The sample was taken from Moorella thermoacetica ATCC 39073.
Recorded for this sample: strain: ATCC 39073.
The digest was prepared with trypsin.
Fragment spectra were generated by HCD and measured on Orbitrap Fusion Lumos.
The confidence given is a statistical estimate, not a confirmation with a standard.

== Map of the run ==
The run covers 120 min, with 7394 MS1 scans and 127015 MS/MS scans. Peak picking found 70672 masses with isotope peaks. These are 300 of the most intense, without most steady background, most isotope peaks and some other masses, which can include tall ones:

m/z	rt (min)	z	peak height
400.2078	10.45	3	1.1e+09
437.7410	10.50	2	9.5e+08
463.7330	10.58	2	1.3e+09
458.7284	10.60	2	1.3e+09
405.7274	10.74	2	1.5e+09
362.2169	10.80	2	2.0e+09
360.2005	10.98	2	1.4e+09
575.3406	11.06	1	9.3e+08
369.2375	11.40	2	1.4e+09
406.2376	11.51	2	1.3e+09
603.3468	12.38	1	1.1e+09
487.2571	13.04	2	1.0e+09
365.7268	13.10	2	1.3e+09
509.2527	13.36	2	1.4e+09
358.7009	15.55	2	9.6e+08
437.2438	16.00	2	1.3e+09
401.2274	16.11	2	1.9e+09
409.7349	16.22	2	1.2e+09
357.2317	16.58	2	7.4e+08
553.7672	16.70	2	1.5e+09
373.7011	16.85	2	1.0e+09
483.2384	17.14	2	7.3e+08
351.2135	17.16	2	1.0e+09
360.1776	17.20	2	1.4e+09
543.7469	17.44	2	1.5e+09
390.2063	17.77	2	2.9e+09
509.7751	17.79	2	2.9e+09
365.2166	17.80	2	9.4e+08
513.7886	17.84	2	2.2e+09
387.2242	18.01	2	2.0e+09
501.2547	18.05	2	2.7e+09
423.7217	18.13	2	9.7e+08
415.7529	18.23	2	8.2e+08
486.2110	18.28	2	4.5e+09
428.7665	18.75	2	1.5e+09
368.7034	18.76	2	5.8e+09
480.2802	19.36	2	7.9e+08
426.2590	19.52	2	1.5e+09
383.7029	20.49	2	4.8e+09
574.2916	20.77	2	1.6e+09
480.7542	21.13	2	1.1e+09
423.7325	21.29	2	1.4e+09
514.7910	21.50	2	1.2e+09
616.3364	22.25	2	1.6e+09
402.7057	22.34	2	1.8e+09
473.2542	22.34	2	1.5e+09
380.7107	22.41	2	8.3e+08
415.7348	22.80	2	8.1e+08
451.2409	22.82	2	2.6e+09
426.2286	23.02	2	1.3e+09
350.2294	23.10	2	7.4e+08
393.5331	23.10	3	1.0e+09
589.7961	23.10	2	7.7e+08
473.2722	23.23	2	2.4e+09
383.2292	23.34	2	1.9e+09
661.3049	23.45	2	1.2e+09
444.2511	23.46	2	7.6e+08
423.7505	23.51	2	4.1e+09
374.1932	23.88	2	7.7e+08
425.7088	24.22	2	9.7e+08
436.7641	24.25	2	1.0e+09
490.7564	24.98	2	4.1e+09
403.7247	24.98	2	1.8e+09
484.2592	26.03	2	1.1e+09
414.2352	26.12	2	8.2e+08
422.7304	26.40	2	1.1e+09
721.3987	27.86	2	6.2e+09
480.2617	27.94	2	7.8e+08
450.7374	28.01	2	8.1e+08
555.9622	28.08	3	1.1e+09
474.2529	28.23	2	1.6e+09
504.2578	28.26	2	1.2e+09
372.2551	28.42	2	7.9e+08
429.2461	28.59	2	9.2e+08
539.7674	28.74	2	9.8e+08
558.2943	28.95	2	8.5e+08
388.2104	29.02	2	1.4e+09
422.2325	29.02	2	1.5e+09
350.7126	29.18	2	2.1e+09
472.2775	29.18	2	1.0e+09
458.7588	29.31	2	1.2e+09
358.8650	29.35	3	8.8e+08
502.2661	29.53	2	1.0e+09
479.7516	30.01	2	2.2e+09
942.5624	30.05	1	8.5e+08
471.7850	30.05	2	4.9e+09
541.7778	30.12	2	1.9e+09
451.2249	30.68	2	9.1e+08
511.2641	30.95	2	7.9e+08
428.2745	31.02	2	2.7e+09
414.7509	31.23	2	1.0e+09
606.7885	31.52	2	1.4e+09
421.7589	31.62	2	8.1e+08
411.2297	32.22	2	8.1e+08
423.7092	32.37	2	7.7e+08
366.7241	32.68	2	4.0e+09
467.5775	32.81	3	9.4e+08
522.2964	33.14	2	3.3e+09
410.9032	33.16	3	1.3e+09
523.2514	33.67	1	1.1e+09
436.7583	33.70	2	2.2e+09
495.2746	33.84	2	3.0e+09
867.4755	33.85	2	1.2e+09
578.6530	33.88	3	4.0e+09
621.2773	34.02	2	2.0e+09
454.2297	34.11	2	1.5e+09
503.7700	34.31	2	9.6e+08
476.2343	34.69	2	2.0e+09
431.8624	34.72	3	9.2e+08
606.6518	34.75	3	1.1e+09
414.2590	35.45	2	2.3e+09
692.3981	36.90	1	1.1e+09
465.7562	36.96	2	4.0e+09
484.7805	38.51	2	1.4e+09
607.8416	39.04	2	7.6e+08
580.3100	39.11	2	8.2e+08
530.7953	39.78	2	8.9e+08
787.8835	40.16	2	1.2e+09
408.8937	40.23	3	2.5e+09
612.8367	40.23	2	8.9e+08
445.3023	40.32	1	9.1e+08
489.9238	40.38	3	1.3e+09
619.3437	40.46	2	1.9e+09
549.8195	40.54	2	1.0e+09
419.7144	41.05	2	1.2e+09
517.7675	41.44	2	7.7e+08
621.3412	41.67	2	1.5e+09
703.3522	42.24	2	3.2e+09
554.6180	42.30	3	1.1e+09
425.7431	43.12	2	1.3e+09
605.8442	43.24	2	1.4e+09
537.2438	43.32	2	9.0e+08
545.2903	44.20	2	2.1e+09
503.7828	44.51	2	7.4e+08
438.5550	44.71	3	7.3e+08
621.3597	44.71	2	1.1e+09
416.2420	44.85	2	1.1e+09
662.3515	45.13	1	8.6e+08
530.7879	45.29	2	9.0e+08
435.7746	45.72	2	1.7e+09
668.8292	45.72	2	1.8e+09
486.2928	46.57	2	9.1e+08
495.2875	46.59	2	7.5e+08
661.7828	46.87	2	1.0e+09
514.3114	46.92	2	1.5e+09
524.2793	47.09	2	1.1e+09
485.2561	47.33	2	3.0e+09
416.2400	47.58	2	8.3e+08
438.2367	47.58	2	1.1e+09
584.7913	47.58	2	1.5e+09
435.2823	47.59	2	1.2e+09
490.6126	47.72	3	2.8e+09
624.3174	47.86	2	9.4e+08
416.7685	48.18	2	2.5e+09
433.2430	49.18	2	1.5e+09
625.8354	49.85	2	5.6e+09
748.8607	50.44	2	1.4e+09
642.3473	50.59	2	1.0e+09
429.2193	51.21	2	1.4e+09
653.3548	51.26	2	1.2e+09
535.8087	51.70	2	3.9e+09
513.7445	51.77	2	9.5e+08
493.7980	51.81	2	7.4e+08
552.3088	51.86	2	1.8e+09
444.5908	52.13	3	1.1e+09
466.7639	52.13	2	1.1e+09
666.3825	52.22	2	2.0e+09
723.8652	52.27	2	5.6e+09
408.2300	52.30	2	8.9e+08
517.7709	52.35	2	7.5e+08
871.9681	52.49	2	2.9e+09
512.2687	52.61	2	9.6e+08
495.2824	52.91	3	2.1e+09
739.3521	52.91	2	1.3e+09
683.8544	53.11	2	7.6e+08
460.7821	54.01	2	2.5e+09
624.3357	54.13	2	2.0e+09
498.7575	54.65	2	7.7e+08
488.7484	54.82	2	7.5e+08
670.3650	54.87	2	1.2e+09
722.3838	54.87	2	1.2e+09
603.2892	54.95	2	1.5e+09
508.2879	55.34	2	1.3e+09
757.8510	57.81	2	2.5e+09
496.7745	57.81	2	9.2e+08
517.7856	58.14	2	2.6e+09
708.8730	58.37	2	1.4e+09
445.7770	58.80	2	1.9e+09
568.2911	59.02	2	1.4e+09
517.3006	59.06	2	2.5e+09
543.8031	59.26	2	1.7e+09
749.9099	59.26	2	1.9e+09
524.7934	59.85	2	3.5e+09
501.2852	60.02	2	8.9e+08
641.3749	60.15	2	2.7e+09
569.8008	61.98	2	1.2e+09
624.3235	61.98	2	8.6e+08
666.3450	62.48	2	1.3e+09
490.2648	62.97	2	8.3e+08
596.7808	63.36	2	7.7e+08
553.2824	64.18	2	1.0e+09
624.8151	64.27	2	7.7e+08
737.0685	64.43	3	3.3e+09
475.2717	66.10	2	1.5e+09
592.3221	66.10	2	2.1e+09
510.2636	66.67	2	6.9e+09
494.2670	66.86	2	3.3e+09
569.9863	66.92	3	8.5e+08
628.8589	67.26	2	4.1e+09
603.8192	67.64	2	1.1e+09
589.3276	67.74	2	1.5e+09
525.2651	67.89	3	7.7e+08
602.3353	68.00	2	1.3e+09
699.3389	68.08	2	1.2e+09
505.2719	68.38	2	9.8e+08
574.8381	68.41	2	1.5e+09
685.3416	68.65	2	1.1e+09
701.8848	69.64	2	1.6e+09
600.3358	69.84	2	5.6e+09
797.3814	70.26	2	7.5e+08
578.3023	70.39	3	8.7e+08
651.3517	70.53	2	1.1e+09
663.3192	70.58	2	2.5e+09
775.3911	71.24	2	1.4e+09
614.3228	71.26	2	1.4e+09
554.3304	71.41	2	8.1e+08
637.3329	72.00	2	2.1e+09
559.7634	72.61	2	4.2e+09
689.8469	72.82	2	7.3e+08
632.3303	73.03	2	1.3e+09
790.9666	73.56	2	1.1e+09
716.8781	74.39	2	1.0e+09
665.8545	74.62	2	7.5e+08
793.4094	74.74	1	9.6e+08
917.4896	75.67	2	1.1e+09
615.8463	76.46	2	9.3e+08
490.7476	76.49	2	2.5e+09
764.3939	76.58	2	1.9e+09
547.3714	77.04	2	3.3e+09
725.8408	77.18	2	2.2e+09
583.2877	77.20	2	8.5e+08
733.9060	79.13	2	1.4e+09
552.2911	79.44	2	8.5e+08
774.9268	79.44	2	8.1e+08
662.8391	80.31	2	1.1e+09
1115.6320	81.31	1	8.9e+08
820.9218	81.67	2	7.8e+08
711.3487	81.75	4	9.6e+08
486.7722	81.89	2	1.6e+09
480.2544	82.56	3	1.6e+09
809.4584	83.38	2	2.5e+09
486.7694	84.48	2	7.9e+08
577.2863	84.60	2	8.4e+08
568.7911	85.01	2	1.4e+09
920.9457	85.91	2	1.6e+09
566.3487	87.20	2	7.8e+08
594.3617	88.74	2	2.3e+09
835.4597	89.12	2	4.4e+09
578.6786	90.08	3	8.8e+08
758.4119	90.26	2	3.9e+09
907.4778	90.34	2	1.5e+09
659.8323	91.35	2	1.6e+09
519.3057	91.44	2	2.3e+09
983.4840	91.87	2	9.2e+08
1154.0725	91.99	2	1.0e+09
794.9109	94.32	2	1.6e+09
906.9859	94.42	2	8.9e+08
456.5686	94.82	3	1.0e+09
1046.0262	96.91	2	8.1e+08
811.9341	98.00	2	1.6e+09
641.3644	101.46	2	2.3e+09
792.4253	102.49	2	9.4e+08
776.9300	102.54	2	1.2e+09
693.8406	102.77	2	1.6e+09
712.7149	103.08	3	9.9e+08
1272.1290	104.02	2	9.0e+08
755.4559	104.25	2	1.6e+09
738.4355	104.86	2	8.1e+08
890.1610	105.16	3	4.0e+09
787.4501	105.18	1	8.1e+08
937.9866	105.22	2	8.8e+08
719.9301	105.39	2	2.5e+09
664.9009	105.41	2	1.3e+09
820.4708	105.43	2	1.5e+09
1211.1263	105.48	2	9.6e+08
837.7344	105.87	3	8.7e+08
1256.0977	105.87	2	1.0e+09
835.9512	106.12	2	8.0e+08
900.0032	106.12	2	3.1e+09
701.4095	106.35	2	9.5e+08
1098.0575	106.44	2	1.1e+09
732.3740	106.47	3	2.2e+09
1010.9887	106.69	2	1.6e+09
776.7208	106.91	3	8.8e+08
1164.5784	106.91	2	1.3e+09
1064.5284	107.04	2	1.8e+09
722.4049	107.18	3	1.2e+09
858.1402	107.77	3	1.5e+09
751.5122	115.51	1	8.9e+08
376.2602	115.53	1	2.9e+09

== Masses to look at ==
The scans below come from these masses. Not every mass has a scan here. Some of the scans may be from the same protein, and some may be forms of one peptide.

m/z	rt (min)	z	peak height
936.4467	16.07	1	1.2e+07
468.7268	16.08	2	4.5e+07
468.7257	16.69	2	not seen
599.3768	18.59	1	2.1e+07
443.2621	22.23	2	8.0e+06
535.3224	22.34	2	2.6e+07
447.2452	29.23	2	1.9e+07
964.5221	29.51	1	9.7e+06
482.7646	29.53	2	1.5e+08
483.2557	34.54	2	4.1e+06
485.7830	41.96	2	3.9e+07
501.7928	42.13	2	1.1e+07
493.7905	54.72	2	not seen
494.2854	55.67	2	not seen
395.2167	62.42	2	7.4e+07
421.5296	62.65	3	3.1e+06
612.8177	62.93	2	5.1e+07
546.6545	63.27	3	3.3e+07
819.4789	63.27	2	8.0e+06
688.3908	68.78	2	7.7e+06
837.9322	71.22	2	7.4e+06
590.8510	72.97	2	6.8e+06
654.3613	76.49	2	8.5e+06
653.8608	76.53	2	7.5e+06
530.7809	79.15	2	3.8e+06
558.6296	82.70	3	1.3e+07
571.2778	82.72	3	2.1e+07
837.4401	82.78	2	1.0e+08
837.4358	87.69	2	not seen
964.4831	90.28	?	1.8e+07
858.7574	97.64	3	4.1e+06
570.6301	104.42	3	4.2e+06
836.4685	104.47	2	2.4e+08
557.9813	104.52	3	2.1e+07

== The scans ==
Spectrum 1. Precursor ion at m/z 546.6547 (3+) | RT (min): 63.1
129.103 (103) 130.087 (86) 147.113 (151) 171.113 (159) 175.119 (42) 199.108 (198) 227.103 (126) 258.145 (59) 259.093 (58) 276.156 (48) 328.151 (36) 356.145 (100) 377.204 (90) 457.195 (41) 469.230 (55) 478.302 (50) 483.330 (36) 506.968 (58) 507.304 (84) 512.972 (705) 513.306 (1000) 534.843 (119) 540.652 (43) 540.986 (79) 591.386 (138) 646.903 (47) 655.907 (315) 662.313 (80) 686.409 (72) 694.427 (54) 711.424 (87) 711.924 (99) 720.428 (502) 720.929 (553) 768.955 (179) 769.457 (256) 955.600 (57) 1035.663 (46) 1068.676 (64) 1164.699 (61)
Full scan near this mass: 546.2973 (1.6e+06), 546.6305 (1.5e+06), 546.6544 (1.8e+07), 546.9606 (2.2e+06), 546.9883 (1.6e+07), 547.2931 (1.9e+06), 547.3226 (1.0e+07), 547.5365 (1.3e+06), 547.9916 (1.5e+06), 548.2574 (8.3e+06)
Hits:
1. TPEEIIIRPLVTEK	99%
Fragment assignments: {"147.113": "y1", "276.156": "y2", "377.204": "y3", "686.409": "y6", "955.600": "y8", "478.302": "y8++", "1068.676": "y9", "534.843": "y9++", "591.386": "y10++", "655.907": "y11++", "720.428": "y12++", "768.955": "y13++", "512.972": "y13+++", "199.108": "b2", "328.151": "b3", "457.195": "b4", "129.103": "y1-H2O", "130.087": "y1-NH3", "258.145": "y2-H2O", "646.903": "y11-H2O++", "711.424": "y12-H2O++", "171.113": "a2", "540.652": "parent-H2O+++", "227.103": "internal-PE", "259.093": "internal-EE", "356.145": "internal-PEE", "469.230": "internal-PEEI", "513.306": "y13+++ M+1", "540.986": "parent-H2O+++ M+1", "711.924": "y12-H2O++ M+1", "720.929": "y12++ M+1", "769.457": "y13++ M+1"}

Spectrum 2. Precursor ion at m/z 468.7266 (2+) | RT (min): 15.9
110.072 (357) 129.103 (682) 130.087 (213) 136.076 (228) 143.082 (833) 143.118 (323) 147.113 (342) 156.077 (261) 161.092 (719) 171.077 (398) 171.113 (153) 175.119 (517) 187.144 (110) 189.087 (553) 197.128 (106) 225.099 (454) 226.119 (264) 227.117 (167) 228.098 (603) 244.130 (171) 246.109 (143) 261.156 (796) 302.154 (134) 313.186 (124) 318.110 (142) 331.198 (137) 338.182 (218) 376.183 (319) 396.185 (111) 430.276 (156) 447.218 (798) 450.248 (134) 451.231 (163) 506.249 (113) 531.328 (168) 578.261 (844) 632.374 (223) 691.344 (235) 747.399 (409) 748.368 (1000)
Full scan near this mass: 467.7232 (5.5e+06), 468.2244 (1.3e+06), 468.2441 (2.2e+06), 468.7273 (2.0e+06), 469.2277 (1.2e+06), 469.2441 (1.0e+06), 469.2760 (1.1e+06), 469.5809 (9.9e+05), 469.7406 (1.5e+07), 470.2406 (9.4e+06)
Hits:
1. STGLMADNK	99%
Fragment assignments: {"147.113": "y1", "261.156": "y2", "376.183": "y3", "447.218": "y4", "578.261": "y5", "691.344": "y6", "748.368": "y7", "189.087": "b2", "246.109": "b3", "129.103": "y1-H2O", "130.087": "y1-NH3", "244.130": "y2-NH3", "171.077": "b2-H2O", "228.098": "b3-H2O", "161.092": "a2", "143.118": "internal-GL-CO", "171.113": "internal-GL", "302.154": "internal-GLM", "318.110": "internal-MAD"}

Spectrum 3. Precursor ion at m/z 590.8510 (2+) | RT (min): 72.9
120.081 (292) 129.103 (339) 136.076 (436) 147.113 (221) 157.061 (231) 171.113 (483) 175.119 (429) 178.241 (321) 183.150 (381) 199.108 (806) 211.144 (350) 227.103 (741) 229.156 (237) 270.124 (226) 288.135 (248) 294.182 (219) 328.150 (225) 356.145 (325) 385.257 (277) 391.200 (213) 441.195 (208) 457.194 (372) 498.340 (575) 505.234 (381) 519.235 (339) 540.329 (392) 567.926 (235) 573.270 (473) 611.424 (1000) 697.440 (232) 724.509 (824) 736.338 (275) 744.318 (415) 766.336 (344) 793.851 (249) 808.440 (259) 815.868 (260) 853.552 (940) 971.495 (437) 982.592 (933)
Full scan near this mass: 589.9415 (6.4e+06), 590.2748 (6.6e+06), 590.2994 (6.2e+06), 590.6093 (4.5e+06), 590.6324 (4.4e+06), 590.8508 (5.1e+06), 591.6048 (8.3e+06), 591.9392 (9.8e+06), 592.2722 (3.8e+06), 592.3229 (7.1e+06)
Against scan 1, this peptide measures about 457.25 Da lighter. Shared peaks include that scan's b2, b3 and b4. Shifted by that mass, divided by the ion's charge: scan 1's y6 to 229.156 (y2 here), y8 to 498.340 (y4 here), y9 to 611.424 (y5 here), y13++ to 540.329 (y9++ here).
Hits:
1. TPEEIIIRPL	99%
Fragment assignments: {"229.156": "y2", "385.257": "y3", "498.340": "y4", "611.424": "y5", "724.509": "y6", "853.552": "y7", "982.592": "y8", "540.329": "y9++", "199.108": "b2", "328.150": "b3", "457.194": "b4", "211.144": "y2-H2O", "171.113": "a2", "227.103": "internal-PE", "356.145": "internal-PEE"}

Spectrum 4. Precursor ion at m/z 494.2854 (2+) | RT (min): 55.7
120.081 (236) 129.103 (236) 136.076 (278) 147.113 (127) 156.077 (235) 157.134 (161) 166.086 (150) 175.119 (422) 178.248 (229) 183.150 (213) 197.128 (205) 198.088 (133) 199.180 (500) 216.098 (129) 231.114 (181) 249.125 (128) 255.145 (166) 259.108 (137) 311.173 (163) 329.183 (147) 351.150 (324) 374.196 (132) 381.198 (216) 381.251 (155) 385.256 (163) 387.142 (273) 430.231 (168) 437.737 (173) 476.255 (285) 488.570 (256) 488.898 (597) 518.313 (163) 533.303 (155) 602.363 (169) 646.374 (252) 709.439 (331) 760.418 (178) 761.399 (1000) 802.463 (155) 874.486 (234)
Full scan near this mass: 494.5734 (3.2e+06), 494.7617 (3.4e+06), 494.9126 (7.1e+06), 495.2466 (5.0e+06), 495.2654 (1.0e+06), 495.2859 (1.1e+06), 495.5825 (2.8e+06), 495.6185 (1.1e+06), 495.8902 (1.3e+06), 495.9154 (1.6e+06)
Hits:
1. LLN[Deamidated]QLMVR	98%
Fragment assignments: {"175.119": "y1", "518.313": "y4", "646.374": "y5", "761.399": "y6", "381.198": "y6++", "874.486": "y7", "437.737": "y7++", "199.180": "a2"}

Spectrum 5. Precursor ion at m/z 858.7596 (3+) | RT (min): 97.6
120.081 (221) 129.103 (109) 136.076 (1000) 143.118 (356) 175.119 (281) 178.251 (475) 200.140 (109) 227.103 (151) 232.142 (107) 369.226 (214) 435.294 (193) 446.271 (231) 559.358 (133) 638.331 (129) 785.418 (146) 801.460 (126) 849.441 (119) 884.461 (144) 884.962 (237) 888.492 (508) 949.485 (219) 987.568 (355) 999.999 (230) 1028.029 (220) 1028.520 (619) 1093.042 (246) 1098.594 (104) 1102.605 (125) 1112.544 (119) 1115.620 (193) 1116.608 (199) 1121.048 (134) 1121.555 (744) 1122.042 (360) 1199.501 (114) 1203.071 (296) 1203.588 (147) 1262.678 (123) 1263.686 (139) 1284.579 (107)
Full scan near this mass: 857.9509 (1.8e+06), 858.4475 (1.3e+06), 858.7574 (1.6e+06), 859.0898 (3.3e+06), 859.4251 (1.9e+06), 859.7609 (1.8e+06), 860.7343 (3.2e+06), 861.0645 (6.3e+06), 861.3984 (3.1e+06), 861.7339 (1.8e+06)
Hits:
1. GLYGEGTEAQGNIFQVSNQITLGR with a sodium ion in place of a proton (+21.982 Da) (unlocalised)	90%
Fragment assignments: {"175.119": "y1", "232.142": "y2", "446.271": "y4", "559.358": "y5", "801.460": "y7", "888.492": "y8", "987.568": "y9", "1115.620": "y10", "1262.678": "y11", "1028.029": "y19++", "1121.048": "y21++", "1199.501": "b12", "1098.594": "y10-NH3", "1112.544": "y21-NH3++", "143.118": "a2", "120.081": "imm. F", "136.076": "imm. Y", "1263.686": "y11 M+1"}

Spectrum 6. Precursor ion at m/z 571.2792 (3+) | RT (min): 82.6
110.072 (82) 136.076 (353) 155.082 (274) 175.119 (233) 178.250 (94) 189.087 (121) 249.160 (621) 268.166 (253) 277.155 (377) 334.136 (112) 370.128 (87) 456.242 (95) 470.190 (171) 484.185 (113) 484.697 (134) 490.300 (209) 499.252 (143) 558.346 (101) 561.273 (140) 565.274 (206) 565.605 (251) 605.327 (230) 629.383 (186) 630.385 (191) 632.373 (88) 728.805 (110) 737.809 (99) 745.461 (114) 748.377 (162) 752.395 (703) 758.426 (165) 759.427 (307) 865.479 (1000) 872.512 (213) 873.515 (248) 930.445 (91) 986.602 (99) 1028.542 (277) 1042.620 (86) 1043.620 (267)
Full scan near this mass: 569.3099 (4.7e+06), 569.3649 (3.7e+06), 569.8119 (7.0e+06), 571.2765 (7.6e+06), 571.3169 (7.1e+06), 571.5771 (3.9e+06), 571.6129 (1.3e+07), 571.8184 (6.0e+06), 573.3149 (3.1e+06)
Hits:
1. SEEEIINNLSAVTVR plus a calcium ion in place of two protons (+37.947 Da), site not determined	40%
2. another sequence or form	60%
Fragment assignments: {"175.119": "y1", "632.373": "y6", "745.461": "y7", "456.242": "y12+++", "748.377": "y13++", "499.252": "y13+++", "189.087": "a2", "565.274": "parent-H2O+++", "565.605": "parent-NH3+++"}

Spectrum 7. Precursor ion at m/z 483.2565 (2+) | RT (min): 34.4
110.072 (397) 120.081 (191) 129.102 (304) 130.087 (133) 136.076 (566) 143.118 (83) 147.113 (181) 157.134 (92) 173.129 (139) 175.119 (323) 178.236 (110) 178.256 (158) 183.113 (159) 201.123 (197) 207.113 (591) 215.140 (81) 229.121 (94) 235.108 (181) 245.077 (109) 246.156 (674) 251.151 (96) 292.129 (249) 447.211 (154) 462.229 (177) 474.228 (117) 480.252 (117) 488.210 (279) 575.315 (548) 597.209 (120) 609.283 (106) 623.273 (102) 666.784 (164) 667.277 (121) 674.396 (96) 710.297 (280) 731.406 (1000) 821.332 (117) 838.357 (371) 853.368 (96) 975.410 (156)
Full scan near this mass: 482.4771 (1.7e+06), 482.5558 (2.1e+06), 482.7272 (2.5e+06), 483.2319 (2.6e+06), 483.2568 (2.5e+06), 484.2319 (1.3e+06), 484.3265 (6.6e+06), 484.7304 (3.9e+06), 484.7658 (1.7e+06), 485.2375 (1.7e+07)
Hits:
1. AYGVLTN[Deamidated]AR	99%
Fragment assignments: {"175.119": "y1", "246.156": "y2", "462.229": "y4", "575.315": "y5", "731.406": "y7", "235.108": "b2", "292.129": "b3", "207.113": "a2", "215.140": "internal-LT", "136.076": "imm. Y"}

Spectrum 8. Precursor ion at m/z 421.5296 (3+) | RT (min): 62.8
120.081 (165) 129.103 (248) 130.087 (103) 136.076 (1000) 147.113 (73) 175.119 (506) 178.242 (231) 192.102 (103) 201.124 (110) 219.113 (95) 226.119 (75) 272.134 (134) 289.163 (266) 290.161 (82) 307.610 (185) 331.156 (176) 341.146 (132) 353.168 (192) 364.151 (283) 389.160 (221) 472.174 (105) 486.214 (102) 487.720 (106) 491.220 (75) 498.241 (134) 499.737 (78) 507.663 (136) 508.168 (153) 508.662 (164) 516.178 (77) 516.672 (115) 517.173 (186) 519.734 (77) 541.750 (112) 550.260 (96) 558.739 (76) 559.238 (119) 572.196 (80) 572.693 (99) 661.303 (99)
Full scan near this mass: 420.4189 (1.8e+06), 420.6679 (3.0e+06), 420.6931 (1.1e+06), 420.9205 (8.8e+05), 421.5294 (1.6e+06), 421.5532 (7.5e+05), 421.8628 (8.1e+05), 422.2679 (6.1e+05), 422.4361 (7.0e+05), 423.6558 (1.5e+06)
Hits:
1. YTFLVDPGANK plus a calcium ion in place of two protons (+37.947 Da), site not determined	35%
2. another sequence or form	65%
Fragment assignments: {"147.113": "y1", "499.737": "y9++", "550.260": "y10++", "129.103": "y1-H2O", "130.087": "y1-NH3", "491.220": "y9-NH3++", "541.750": "y10-NH3++", "226.119": "internal-PGA", "120.081": "imm. F", "136.076": "imm. Y"}

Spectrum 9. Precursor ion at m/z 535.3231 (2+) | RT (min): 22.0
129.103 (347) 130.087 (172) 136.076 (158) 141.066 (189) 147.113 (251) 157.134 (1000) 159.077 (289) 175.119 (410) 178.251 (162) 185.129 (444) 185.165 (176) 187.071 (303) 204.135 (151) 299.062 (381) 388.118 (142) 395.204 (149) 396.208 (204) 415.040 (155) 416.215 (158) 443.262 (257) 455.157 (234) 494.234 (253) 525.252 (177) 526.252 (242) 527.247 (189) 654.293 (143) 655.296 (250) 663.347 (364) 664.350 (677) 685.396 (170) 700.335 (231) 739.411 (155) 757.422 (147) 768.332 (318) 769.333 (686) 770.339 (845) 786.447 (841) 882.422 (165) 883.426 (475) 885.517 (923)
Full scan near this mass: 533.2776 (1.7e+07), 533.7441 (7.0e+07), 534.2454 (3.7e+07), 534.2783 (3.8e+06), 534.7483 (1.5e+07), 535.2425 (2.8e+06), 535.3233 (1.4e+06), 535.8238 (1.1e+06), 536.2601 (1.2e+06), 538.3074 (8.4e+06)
Hits:
1. AIVTLRPGDK	99%
Fragment assignments: {"147.113": "y1", "416.215": "y4", "685.396": "y6", "786.447": "y7", "885.517": "y8", "443.262": "y8++", "185.129": "b2", "129.103": "y1-H2O", "130.087": "y1-NH3", "157.134": "a2"}

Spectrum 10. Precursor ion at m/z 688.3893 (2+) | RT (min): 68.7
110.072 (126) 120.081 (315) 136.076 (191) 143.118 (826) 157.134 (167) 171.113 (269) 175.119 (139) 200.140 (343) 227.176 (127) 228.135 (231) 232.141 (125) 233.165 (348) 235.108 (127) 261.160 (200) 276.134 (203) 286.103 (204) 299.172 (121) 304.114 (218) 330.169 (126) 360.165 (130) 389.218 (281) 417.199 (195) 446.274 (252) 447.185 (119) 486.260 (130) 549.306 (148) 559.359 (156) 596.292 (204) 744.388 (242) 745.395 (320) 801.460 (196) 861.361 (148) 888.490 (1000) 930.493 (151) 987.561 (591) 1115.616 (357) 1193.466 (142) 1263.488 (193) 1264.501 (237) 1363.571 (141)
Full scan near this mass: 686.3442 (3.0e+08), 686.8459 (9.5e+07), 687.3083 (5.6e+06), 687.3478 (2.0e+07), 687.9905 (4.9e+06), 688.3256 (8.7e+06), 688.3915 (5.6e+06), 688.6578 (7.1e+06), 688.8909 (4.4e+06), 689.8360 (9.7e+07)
Compared with scan 5, this peptide measures about 1198.49 Da lighter. Shared peaks include scan 5's y1, y2, y4, y5, y7, y8, y9 and y10.
Hits:
1. IFQVSNQITLGR	99%
Fragment assignments: {"175.119": "y1", "232.141": "y2", "446.274": "y4", "559.359": "y5", "801.460": "y7", "888.490": "y8", "987.561": "y9", "1115.616": "y10", "261.160": "b2", "389.218": "b3", "549.306": "y10-H2O++", "233.165": "a2", "143.118": "internal-LG-CO", "171.113": "internal-LG", "200.140": "internal-QV-CO", "228.135": "internal-QV", "276.134": "internal-FQ", "120.081": "imm. F"}

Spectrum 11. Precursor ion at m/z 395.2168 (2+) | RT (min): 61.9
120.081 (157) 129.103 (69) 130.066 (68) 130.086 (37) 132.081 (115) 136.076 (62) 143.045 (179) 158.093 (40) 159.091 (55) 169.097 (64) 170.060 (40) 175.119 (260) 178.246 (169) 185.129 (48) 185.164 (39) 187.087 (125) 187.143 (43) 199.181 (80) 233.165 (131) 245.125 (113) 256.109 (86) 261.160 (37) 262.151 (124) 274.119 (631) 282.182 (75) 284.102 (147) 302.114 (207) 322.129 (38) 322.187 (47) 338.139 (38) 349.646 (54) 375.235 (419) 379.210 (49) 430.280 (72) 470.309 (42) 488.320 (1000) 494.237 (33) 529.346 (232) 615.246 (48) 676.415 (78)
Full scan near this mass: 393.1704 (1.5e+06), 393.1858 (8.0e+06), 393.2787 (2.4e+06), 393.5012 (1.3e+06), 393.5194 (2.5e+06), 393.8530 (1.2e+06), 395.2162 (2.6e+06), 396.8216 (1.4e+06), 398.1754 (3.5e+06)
Hits: unidentified

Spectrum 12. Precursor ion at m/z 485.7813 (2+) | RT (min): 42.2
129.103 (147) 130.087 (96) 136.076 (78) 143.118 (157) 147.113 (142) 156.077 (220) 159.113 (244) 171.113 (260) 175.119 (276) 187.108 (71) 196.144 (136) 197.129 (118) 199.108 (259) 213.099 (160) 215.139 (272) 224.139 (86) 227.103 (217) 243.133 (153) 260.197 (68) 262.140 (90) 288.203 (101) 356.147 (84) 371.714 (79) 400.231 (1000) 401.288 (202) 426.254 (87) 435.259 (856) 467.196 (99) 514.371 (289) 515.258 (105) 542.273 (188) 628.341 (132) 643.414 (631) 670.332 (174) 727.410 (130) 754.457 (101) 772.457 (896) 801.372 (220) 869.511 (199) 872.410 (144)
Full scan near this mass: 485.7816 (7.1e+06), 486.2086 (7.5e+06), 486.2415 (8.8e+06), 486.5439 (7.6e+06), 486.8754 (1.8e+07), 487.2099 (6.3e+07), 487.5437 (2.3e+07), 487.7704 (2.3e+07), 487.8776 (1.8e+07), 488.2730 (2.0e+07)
Against scan 3, this peptide measures about 210.14 Da lighter. Recurring here: scan 3's b2. Shifted by that mass: that scan's y3 to 175.119 (y1 here), y4 to 288.203 (y2 here), y5 to 401.288 (y3 here), y6 to 514.371 (y4 here), y7 to 643.414 (y5 here).
Hits:
1. TPEEIIIR	99%
Fragment assignments: {"175.119": "y1", "288.203": "y2", "401.288": "y3", "514.371": "y4", "643.414": "y5", "772.457": "y6", "869.511": "y7", "435.259": "y7++", "199.108": "b2", "426.254": "y7-H2O++", "171.113": "a2", "215.139": "internal-EI-CO", "227.103": "internal-PE", "243.133": "internal-EI", "356.147": "internal-PEE"}

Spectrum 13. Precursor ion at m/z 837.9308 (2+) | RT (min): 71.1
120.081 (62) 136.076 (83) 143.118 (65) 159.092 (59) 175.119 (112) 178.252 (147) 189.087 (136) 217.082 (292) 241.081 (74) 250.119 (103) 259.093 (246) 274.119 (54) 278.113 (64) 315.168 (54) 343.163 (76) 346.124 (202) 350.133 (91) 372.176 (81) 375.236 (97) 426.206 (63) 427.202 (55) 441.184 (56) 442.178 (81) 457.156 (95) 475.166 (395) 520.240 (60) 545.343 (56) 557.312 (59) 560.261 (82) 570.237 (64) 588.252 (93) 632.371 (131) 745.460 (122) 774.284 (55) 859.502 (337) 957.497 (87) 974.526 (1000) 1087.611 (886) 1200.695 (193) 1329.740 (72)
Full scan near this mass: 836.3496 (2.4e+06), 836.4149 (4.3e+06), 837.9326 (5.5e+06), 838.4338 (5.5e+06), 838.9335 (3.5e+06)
Hits:
1. SEEEIIN[Deamidated]NLSAVTVR	95%
Fragment assignments: {"175.119": "y1", "375.236": "y3", "545.343": "y5", "632.371": "y6", "745.460": "y7", "859.502": "y8", "974.526": "y9", "1087.611": "y10", "1200.695": "y11", "1329.740": "y12", "217.082": "b2", "346.124": "b3", "475.166": "b4", "588.252": "b5", "957.497": "y9-NH3", "457.156": "b4-H2O", "570.237": "b5-H2O", "189.087": "a2", "241.081": "internal-EE-H2O", "259.093": "internal-EE", "315.168": "internal-NLS", "343.163": "internal-IN[Deamidated]N", "372.176": "internal-EEI"}

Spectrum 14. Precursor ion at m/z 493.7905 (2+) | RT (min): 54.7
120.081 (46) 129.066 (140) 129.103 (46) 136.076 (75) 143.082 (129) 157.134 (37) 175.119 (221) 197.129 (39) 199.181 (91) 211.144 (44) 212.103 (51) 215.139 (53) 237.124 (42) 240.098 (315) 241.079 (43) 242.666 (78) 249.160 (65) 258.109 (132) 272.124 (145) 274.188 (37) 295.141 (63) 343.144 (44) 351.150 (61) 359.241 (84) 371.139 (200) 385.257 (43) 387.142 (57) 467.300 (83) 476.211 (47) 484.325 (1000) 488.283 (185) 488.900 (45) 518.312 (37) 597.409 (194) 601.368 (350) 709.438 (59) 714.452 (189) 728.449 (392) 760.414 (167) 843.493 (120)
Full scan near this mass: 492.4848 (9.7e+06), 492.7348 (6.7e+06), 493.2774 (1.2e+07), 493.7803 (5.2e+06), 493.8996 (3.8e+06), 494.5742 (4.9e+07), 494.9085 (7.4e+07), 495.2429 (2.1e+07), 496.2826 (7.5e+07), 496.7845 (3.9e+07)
Compared with scan 4, the neutral mass is about 0.99 Da lighter. Shared peaks include scan 4's y1 and y4. Moved by the same mass: scan 4's y6 to 760.414.
Hits:
1. LLNQLMVR	90%
Fragment assignments: {"175.119": "y1", "274.188": "y2", "518.312": "y4", "760.414": "y6", "199.181": "a2"}

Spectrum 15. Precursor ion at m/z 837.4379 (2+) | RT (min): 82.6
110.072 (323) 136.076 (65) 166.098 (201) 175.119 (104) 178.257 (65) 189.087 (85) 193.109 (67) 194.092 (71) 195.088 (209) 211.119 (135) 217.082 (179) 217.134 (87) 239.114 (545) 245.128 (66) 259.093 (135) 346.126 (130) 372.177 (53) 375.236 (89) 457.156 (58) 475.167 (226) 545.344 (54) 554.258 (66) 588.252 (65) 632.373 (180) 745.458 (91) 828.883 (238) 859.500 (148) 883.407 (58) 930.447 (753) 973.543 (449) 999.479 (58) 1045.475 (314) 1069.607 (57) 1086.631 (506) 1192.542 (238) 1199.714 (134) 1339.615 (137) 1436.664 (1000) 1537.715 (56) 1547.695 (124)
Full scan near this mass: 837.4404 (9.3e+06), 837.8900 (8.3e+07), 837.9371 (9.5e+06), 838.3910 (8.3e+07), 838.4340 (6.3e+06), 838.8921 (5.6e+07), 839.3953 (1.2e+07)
Compared with scan 13, the neutral mass is about 0.99 Da lighter. The peaks in common include scan 13's b4, b5, y1, y3, y5, y6, y7 and y8. Shifted by that mass: that scan's y9 to 973.543, y10 to 1086.631, y11 to 1199.714.
Hits:
1. SEEEIINNLSAVTVR	99%
Fragment assignments: {"175.119": "y1", "375.236": "y3", "545.344": "y5", "632.373": "y6", "745.458": "y7", "859.500": "y8", "973.543": "y9", "1086.631": "y10", "1199.714": "y11", "217.082": "b2", "346.126": "b3", "475.167": "b4", "588.252": "b5", "1069.607": "y10-NH3", "457.156": "b4-H2O", "189.087": "a2", "372.177": "internal-EEI"}

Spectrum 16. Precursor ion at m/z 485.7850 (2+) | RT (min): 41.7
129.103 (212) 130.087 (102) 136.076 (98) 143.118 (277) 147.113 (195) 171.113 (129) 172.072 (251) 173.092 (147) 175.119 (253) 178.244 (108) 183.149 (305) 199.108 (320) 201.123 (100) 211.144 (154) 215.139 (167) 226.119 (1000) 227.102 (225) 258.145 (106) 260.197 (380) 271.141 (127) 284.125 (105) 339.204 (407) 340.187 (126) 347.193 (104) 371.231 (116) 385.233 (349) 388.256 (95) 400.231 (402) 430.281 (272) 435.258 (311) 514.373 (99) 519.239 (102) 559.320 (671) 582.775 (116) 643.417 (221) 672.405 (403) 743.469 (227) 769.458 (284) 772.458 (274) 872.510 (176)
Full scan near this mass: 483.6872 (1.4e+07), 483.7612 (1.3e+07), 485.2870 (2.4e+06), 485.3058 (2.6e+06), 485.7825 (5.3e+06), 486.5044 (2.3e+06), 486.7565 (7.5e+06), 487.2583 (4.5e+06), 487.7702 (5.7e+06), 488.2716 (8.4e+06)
Same precursor as scan 12. Shared peaks include that scan's b2, y1, y4, y5, y6 and y7++.
Hits:
1. TPEEIIIR	95%
Fragment assignments: {"175.119": "y1", "514.373": "y4", "643.417": "y5", "772.458": "y6", "435.258": "y7++", "199.108": "b2", "171.113": "a2"}

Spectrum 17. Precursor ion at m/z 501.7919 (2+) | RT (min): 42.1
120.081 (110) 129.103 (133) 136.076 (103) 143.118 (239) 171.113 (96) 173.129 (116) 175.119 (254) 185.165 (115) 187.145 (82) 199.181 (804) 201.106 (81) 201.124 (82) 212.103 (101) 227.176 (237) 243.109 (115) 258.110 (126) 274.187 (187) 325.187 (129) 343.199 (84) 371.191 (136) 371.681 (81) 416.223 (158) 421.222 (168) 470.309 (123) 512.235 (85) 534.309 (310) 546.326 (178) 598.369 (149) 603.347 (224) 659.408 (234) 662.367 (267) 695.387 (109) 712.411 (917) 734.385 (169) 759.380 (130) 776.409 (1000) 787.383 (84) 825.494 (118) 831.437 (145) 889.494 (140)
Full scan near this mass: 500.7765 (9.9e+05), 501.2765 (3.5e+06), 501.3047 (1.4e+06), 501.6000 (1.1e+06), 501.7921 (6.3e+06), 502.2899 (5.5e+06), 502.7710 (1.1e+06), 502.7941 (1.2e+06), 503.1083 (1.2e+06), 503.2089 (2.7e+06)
Relative to scan 14, this peptide measures about 16.00 Da heavier. Shared peaks include that scan's y1 and y2. Shifted by that mass: scan 14's y4 to 534.309, y6 to 776.409.
Hits:
1. LLNQLM[Oxidation]VR	99%
Fragment assignments: {"175.119": "y1", "274.187": "y2", "421.222": "y3", "534.309": "y4", "662.367": "y5", "776.409": "y6", "889.494": "y7", "227.176": "b2", "470.309": "y4-CH4SO", "598.369": "y5-CH4SO", "712.411": "y6-CH4SO", "759.380": "y6-NH3", "825.494": "y7-CH4SO", "199.181": "a2", "243.109": "internal-NQ"}

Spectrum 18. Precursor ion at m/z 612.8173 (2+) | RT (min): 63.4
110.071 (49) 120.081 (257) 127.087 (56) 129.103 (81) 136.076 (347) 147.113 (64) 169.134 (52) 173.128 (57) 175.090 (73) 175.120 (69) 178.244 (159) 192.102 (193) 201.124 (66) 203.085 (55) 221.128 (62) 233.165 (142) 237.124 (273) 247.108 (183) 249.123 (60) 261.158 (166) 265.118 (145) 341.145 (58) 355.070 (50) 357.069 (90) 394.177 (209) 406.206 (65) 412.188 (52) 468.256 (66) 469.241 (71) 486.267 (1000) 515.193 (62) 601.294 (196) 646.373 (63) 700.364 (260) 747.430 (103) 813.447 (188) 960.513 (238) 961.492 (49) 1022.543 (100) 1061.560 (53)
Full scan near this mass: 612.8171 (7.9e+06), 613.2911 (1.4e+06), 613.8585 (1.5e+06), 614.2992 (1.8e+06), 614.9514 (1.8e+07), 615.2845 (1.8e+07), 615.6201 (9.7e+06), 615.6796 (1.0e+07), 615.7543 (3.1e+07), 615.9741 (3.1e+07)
Hits:
1. YTFLVDPGANK	99%
Fragment assignments: {"147.113": "y1", "261.158": "y2", "486.267": "y5", "601.294": "y6", "700.364": "y7", "813.447": "y8", "960.513": "y9", "1061.560": "y10", "265.118": "b2", "412.188": "b3", "129.103": "y1-H2O", "469.241": "y5-NH3", "247.108": "b2-H2O", "394.177": "b3-H2O", "237.124": "a2", "221.128": "internal-TF-CO", "249.123": "internal-TF", "341.145": "internal-DPGA", "120.081": "imm. F", "136.076": "imm. Y"}

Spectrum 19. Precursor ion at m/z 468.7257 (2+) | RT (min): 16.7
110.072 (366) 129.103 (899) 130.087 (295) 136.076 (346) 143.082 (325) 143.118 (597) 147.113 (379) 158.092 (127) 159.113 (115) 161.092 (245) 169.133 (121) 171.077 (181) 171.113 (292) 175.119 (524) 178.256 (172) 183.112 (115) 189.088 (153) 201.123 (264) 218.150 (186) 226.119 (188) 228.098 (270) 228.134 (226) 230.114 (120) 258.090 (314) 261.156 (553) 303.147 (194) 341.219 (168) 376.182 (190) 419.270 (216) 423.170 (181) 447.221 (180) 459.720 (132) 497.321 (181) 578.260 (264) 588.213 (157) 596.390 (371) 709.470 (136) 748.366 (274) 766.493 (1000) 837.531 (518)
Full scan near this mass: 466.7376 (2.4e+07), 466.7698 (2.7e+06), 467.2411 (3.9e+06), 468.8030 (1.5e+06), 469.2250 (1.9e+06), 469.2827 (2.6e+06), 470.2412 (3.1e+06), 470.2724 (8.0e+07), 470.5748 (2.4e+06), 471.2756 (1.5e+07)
The same precursor as scan 2. Recurring here: scan 2's b2, y1, y2, y3, y4, y5 and y7.
Hits:
1. STGLMADNK	99%
Fragment assignments: {"147.113": "y1", "261.156": "y2", "376.182": "y3", "447.221": "y4", "578.260": "y5", "748.366": "y7", "189.088": "b2", "129.103": "y1-H2O", "130.087": "y1-NH3", "171.077": "b2-H2O", "228.098": "b3-H2O", "161.092": "a2", "459.720": "parent-H2O++"}
Likely co-fragmented peptide: VAGLVRPPK/2 at m/z 468.80, with b2 171.113, b3 228.134, b4 341.219, y4 497.321, b6 596.390, y6 709.470, y7 766.493, y8 837.531

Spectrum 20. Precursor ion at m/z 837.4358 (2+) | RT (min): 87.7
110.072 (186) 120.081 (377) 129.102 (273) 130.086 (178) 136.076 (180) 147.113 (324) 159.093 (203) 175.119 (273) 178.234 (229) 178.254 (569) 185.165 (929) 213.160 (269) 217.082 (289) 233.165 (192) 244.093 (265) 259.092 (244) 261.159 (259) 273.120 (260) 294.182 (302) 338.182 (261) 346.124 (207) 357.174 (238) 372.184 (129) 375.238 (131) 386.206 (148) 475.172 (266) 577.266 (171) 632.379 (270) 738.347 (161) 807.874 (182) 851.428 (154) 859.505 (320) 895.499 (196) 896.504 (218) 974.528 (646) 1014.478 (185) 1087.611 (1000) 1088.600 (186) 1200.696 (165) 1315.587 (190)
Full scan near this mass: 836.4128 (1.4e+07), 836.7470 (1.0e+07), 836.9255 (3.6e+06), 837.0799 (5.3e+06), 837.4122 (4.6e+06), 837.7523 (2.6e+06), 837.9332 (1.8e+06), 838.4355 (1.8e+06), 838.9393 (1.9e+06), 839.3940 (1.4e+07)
Same precursor as scan 15, but 5 min later. Recurring here: that scan's b2, b3, b4, y1, y3, y6 and y8.
Hits:
1. SEEEIINNLSAVTVR	99%
Fragment assignments: {"175.119": "y1", "375.238": "y3", "632.379": "y6", "859.505": "y8", "217.082": "b2", "346.124": "b3", "475.172": "b4"}

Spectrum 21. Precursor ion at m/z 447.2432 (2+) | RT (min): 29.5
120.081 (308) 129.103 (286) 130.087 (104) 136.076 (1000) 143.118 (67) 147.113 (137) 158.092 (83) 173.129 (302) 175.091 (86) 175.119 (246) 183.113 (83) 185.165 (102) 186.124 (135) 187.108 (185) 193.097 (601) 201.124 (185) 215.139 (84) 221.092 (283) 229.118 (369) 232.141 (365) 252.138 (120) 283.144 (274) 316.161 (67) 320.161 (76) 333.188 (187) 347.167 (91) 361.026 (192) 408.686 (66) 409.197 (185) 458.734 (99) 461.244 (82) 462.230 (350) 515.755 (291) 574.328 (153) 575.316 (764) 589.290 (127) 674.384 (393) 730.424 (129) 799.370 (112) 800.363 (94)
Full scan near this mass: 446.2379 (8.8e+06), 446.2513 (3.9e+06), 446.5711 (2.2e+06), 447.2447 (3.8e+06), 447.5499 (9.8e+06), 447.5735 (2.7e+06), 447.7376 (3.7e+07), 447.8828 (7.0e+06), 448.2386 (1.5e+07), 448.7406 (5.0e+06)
Hits:
1. YGVLTNAR	80%
2. another sequence or form	20%
Fragment assignments: {"175.119": "y1", "461.244": "y4", "574.328": "y5", "730.424": "y7", "221.092": "b2", "320.161": "b3", "158.092": "y1-NH3", "193.097": "a2", "136.076": "imm. Y"}

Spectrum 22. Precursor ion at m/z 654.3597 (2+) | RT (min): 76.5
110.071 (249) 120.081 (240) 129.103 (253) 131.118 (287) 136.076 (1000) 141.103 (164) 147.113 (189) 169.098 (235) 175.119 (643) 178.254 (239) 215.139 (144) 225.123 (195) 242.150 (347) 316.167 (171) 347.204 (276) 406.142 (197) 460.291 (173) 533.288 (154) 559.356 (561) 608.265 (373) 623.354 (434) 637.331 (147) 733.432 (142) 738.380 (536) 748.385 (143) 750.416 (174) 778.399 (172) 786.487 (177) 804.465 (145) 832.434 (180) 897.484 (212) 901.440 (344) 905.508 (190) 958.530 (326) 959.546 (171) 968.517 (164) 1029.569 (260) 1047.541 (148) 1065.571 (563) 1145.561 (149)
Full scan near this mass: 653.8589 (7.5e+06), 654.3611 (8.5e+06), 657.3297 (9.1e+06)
Hits:
1. IQPAFLQFSAGK via the M+1 peak	90%
Fragment assignments: {"147.113": "y1", "637.331": "y6", "750.416": "y7", "897.484": "y8", "968.517": "y9", "1065.571": "y10", "533.288": "y10++", "242.150": "b2", "129.103": "y1-H2O", "225.123": "b2-NH3", "316.167": "internal-PAF", "120.081": "imm. F"}

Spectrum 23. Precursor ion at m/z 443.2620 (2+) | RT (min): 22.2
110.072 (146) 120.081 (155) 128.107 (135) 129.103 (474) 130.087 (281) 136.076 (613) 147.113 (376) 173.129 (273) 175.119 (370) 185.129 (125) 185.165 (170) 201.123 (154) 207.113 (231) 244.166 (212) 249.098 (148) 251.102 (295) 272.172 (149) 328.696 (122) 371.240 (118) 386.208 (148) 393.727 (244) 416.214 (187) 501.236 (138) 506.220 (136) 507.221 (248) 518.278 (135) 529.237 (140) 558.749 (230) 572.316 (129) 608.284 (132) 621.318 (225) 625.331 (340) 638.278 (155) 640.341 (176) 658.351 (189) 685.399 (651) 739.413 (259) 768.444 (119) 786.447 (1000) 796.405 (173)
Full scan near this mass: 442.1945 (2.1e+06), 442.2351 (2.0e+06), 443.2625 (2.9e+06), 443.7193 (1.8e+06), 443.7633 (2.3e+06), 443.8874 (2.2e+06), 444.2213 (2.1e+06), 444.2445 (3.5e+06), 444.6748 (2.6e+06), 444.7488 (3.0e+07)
Relative to scan 9, this peptide measures about 184.12 Da lighter. Shared peaks include scan 9's y1, y4, y6 and y7.
Hits:
1. VTLRPGDK	99%
Fragment assignments: {"147.113": "y1", "416.214": "y4", "572.316": "y5", "685.399": "y6", "786.447": "y7", "393.727": "y7++", "201.123": "b2", "739.413": "b7", "129.103": "y1-H2O", "130.087": "y1-NH3", "173.129": "a2", "371.240": "internal-TLR"}

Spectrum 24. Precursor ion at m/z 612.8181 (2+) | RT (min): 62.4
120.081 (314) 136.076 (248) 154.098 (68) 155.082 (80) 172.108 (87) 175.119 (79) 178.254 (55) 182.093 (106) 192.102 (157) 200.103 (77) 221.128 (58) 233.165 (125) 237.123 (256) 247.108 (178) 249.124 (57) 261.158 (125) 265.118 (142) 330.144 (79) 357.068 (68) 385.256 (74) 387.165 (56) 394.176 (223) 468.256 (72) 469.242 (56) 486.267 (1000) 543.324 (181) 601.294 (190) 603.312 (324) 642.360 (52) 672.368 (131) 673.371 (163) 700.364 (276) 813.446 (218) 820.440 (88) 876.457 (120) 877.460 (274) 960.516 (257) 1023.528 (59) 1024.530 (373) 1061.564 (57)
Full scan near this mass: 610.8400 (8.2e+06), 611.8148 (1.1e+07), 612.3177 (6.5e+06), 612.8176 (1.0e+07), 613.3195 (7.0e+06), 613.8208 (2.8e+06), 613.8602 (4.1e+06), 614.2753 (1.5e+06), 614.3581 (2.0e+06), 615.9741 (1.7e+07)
Same precursor as scan 18. Recurring here: scan 18's b2, y2, y5, y6, y7, y8, y9 and y10.
Hits:
1. YTFLVDPGANK	99%
Fragment assignments: {"261.158": "y2", "486.267": "y5", "601.294": "y6", "700.364": "y7", "813.446": "y8", "960.516": "y9", "1061.564": "y10", "265.118": "b2", "469.242": "y5-NH3", "247.108": "b2-H2O", "394.176": "b3-H2O", "237.123": "a2", "155.082": "internal-PG", "221.128": "internal-TF-CO", "249.124": "internal-TF", "120.081": "imm. F", "136.076": "imm. Y"}
Likely co-fragmented peptide: QAFGFEGTPIR/2 at m/z 611.81, with y1 175.119, b2 200.103, y3 385.256, y5 543.324, y6 672.368, y8 876.457, y9 1023.528

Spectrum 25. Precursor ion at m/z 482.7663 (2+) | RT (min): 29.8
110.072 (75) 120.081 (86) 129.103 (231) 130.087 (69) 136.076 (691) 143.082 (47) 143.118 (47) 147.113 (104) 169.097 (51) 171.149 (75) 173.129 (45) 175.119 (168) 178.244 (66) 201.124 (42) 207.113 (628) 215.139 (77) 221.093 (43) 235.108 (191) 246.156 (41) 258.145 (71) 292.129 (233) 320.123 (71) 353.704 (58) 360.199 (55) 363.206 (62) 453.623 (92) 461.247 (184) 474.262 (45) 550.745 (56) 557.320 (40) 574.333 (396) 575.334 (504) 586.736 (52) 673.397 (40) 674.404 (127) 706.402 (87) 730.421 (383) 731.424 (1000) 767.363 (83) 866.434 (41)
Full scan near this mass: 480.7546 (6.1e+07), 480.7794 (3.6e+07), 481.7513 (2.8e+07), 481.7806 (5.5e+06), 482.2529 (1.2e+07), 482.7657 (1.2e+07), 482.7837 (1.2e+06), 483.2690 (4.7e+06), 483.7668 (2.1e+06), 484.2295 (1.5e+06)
Against scan 7, the neutral mass is about 0.98 Da lighter. The peaks in common include scan 7's b2, b3, y1 and y2. Shifted by that mass: scan 7's y4 to 461.247, y5 to 574.333, y7 to 730.421.
Hits:
1. AYGVLTNAR	99%
Fragment assignments: {"175.119": "y1", "246.156": "y2", "360.199": "y3", "461.247": "y4", "574.333": "y5", "673.397": "y6", "730.421": "y7", "235.108": "b2", "292.129": "b3", "207.113": "a2", "215.139": "internal-LT", "221.093": "internal-YG", "136.076": "imm. Y"}

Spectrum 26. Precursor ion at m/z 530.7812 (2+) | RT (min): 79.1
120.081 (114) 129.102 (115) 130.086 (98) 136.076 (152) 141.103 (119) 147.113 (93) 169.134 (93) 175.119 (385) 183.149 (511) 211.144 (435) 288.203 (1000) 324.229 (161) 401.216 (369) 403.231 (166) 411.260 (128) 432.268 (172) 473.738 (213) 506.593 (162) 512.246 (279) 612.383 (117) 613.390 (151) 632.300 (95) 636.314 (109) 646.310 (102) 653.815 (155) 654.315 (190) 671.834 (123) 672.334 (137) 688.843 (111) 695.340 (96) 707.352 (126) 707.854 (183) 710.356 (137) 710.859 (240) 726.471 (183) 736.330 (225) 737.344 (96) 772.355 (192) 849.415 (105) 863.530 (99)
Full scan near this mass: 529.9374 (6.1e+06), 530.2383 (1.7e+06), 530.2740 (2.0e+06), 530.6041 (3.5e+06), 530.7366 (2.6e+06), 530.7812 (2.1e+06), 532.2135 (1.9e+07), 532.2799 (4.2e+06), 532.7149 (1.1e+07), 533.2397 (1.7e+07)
Hits: no reliable match

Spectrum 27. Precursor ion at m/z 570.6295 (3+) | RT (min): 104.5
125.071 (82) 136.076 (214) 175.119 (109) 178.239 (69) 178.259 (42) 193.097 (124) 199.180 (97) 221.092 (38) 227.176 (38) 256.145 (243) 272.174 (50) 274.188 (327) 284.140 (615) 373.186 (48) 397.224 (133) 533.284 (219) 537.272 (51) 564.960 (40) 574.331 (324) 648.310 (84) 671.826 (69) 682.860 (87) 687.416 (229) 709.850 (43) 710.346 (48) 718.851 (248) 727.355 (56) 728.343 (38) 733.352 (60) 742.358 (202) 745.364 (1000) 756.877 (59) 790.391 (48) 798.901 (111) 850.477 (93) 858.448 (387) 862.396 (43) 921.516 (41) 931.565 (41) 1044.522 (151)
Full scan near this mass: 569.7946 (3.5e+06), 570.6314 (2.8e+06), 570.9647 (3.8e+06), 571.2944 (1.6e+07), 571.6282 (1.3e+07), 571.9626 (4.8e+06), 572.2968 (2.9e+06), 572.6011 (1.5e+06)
Hits:
1. ILSSQEALQLLSDVR plus a calcium ion in place of two protons (+37.947 Da), site not determined	25%
2. another sequence or form	75%
Fragment assignments: {"175.119": "y1", "274.188": "y2", "742.358": "y13++", "798.901": "y14++", "227.176": "b2", "733.352": "y13-H2O++", "790.391": "y14-NH3++", "862.396": "b8-H2O", "199.180": "a2", "564.960": "parent-NH3+++"}

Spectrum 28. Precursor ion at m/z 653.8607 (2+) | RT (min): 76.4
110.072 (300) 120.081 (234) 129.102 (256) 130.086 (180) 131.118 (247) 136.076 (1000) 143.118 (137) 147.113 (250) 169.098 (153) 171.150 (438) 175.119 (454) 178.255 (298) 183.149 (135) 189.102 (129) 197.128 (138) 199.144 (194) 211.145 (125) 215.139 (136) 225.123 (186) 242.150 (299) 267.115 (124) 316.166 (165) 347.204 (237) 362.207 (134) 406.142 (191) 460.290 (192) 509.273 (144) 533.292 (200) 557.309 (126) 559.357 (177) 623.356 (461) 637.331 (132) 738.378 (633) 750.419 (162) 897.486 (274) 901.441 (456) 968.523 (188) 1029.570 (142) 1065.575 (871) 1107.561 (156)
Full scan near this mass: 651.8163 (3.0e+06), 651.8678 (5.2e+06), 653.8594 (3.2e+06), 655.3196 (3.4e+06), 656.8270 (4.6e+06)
Hits:
1. IQPAFLQFSAGK	99%
Fragment assignments: {"147.113": "y1", "362.207": "y4", "509.273": "y5", "637.331": "y6", "750.419": "y7", "897.486": "y8", "968.523": "y9", "1065.575": "y10", "533.292": "y10++", "242.150": "b2", "557.309": "b5", "129.102": "y1-H2O", "130.086": "y1-NH3", "225.123": "b2-NH3", "316.166": "internal-PAF", "120.081": "imm. F"}

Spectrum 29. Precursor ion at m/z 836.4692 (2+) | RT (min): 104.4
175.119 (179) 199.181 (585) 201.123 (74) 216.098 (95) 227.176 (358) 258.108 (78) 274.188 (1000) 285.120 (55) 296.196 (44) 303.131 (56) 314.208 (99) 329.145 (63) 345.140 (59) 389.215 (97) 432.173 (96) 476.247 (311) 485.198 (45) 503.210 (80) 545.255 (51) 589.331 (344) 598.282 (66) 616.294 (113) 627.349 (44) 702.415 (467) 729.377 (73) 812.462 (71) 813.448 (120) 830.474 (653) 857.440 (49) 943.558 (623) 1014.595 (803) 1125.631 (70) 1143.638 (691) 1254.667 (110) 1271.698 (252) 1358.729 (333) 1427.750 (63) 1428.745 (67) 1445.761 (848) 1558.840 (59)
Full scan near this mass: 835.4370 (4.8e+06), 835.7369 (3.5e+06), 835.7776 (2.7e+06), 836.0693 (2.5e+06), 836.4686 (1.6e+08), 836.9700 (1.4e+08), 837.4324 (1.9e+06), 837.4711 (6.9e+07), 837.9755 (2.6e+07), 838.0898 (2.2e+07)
Hits:
1. ILSSQEALQLLSDVR	99%
Fragment assignments: {"175.119": "y1", "274.188": "y2", "389.215": "y3", "476.247": "y4", "589.331": "y5", "702.415": "y6", "830.474": "y7", "943.558": "y8", "1014.595": "y9", "1143.638": "y10", "1271.698": "y11", "1358.729": "y12", "1445.761": "y13", "1558.840": "y14", "227.176": "b2", "314.208": "b3", "729.377": "b7", "812.462": "y7-H2O", "813.448": "y7-NH3", "1125.631": "y10-H2O", "1254.667": "y11-NH3", "627.349": "y11-H2O++", "1427.750": "y13-H2O", "1428.745": "y13-NH3", "296.196": "b3-H2O", "199.181": "a2", "201.123": "internal-LS", "216.098": "internal-SQ", "258.108": "internal-QE", "285.120": "internal-SSQ-H2O", "303.131": "internal-SSQ", "329.145": "internal-QEA", "345.140": "internal-SQE", "432.173": "internal-SSQE"}

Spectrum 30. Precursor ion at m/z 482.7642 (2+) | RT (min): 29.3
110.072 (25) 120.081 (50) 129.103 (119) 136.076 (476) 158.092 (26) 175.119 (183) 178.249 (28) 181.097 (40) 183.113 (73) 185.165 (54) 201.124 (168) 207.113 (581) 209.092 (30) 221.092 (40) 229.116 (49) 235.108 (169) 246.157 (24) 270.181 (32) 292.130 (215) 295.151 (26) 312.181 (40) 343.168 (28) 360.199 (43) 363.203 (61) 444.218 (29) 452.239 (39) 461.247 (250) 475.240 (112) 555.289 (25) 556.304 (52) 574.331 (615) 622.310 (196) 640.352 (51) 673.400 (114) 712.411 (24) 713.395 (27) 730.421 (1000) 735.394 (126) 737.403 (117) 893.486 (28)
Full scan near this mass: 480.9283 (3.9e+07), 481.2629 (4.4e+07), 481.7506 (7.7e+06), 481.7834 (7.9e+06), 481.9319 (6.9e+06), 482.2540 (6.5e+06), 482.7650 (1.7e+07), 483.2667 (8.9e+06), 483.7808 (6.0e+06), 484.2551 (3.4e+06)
The same precursor as scan 25. Recurring here: scan 25's b3, y1, y2, y3, y4, y5, y6 and y7.
Hits:
1. AYGVLTNAR	99%
Fragment assignments: {"175.119": "y1", "246.157": "y2", "360.199": "y3", "461.247": "y4", "574.331": "y5", "673.400": "y6", "730.421": "y7", "893.486": "y8", "235.108": "b2", "292.130": "b3", "158.092": "y1-NH3", "444.218": "y4-NH3", "712.411": "y7-H2O", "713.395": "y7-NH3", "207.113": "a2", "221.092": "internal-YG", "270.181": "internal-GVL", "136.076": "imm. Y"}

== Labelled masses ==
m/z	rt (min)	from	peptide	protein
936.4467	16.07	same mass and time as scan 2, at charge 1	STGLMADNK	rplW
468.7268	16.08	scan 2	STGLMADNK	rplW
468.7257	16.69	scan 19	STGLMADNK	rplW
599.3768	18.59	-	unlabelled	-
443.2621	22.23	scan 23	VTLRPGDK	rplW
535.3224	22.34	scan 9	AIVTLRPGDK	rplW
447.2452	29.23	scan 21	YGVLTNAR (uncertain)	mcsB, if the peptide is right
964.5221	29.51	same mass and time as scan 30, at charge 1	AYGVLTNAR	mcsB
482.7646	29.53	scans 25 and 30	AYGVLTNAR	mcsB
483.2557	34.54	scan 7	AYGVLTN[Deamidated]AR	mcsB
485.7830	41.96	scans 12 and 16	TPEEIIIR	rplW
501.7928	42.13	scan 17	LLNQLM[Oxidation]VR	mcsB
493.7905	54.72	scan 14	LLNQLMVR	mcsB
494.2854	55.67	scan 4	LLN[Deamidated]QLMVR	mcsB
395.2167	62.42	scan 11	unlabelled	-
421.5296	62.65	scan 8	YTFLVDPGANK + a calcium ion in place of two protons (+37.947 Da) (site open) (only a guess)	rplW, if the peptide is right
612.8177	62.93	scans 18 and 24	YTFLVDPGANK	rplW
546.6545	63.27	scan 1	TPEEIIIRPLVTEK	rplW
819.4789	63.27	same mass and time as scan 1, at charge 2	TPEEIIIRPLVTEK	rplW
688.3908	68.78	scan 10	IFQVSNQITLGR	mcsB
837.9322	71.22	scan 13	SEEEIIN[Deamidated]NLSAVTVR	mcsB
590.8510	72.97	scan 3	TPEEIIIRPL	rplW
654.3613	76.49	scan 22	IQPAFLQFSAGK via the M+1 peak	mcsB
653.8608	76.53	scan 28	IQPAFLQFSAGK	mcsB
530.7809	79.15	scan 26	unlabelled	-
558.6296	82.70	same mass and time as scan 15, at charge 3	SEEEIINNLSAVTVR	mcsB
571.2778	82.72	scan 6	SEEEIINNLSAVTVR with a calcium ion in place of two protons (+37.947 Da); the site is not settled (only a guess)	mcsB, if the peptide is right
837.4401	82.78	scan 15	SEEEIINNLSAVTVR	mcsB
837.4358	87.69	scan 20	SEEEIINNLSAVTVR	mcsB
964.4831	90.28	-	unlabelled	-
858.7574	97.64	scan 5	GLYGEGTEAQGNIFQVSNQITLGR with a sodium ion in place of a proton (+21.982 Da) (unlocalised)	mcsB
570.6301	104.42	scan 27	ILSSQEALQLLSDVR, carrying a calcium ion in place of two protons (+37.947 Da) at an undetermined site (only a guess)	mcsB, if the peptide is right
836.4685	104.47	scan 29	ILSSQEALQLLSDVR	mcsB
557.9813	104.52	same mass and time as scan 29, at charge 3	ILSSQEALQLLSDVR	mcsB

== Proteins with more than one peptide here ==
- Scans 1, 2, 3, 9, 12, 16, 18, 19, 23 and 24: 7 peptides of Large ribosomal subunit protein uL23 (rplW, Q2RFP9). These scans cover residues 3-36 and 79-88 of its 96 residues. Scan 8 may belong here too.
- Scans 4, 5, 7, 10, 13, 14, 15, 17, 20, 22, 25, 28, 29 and 30: 7 peptides of Protein-arginine kinase (mcsB, Q2RM40). These scans cover residues 207-245, 272-295 and 310-329 of its 350 residues. Scans 6, 21 and 27 may belong here too.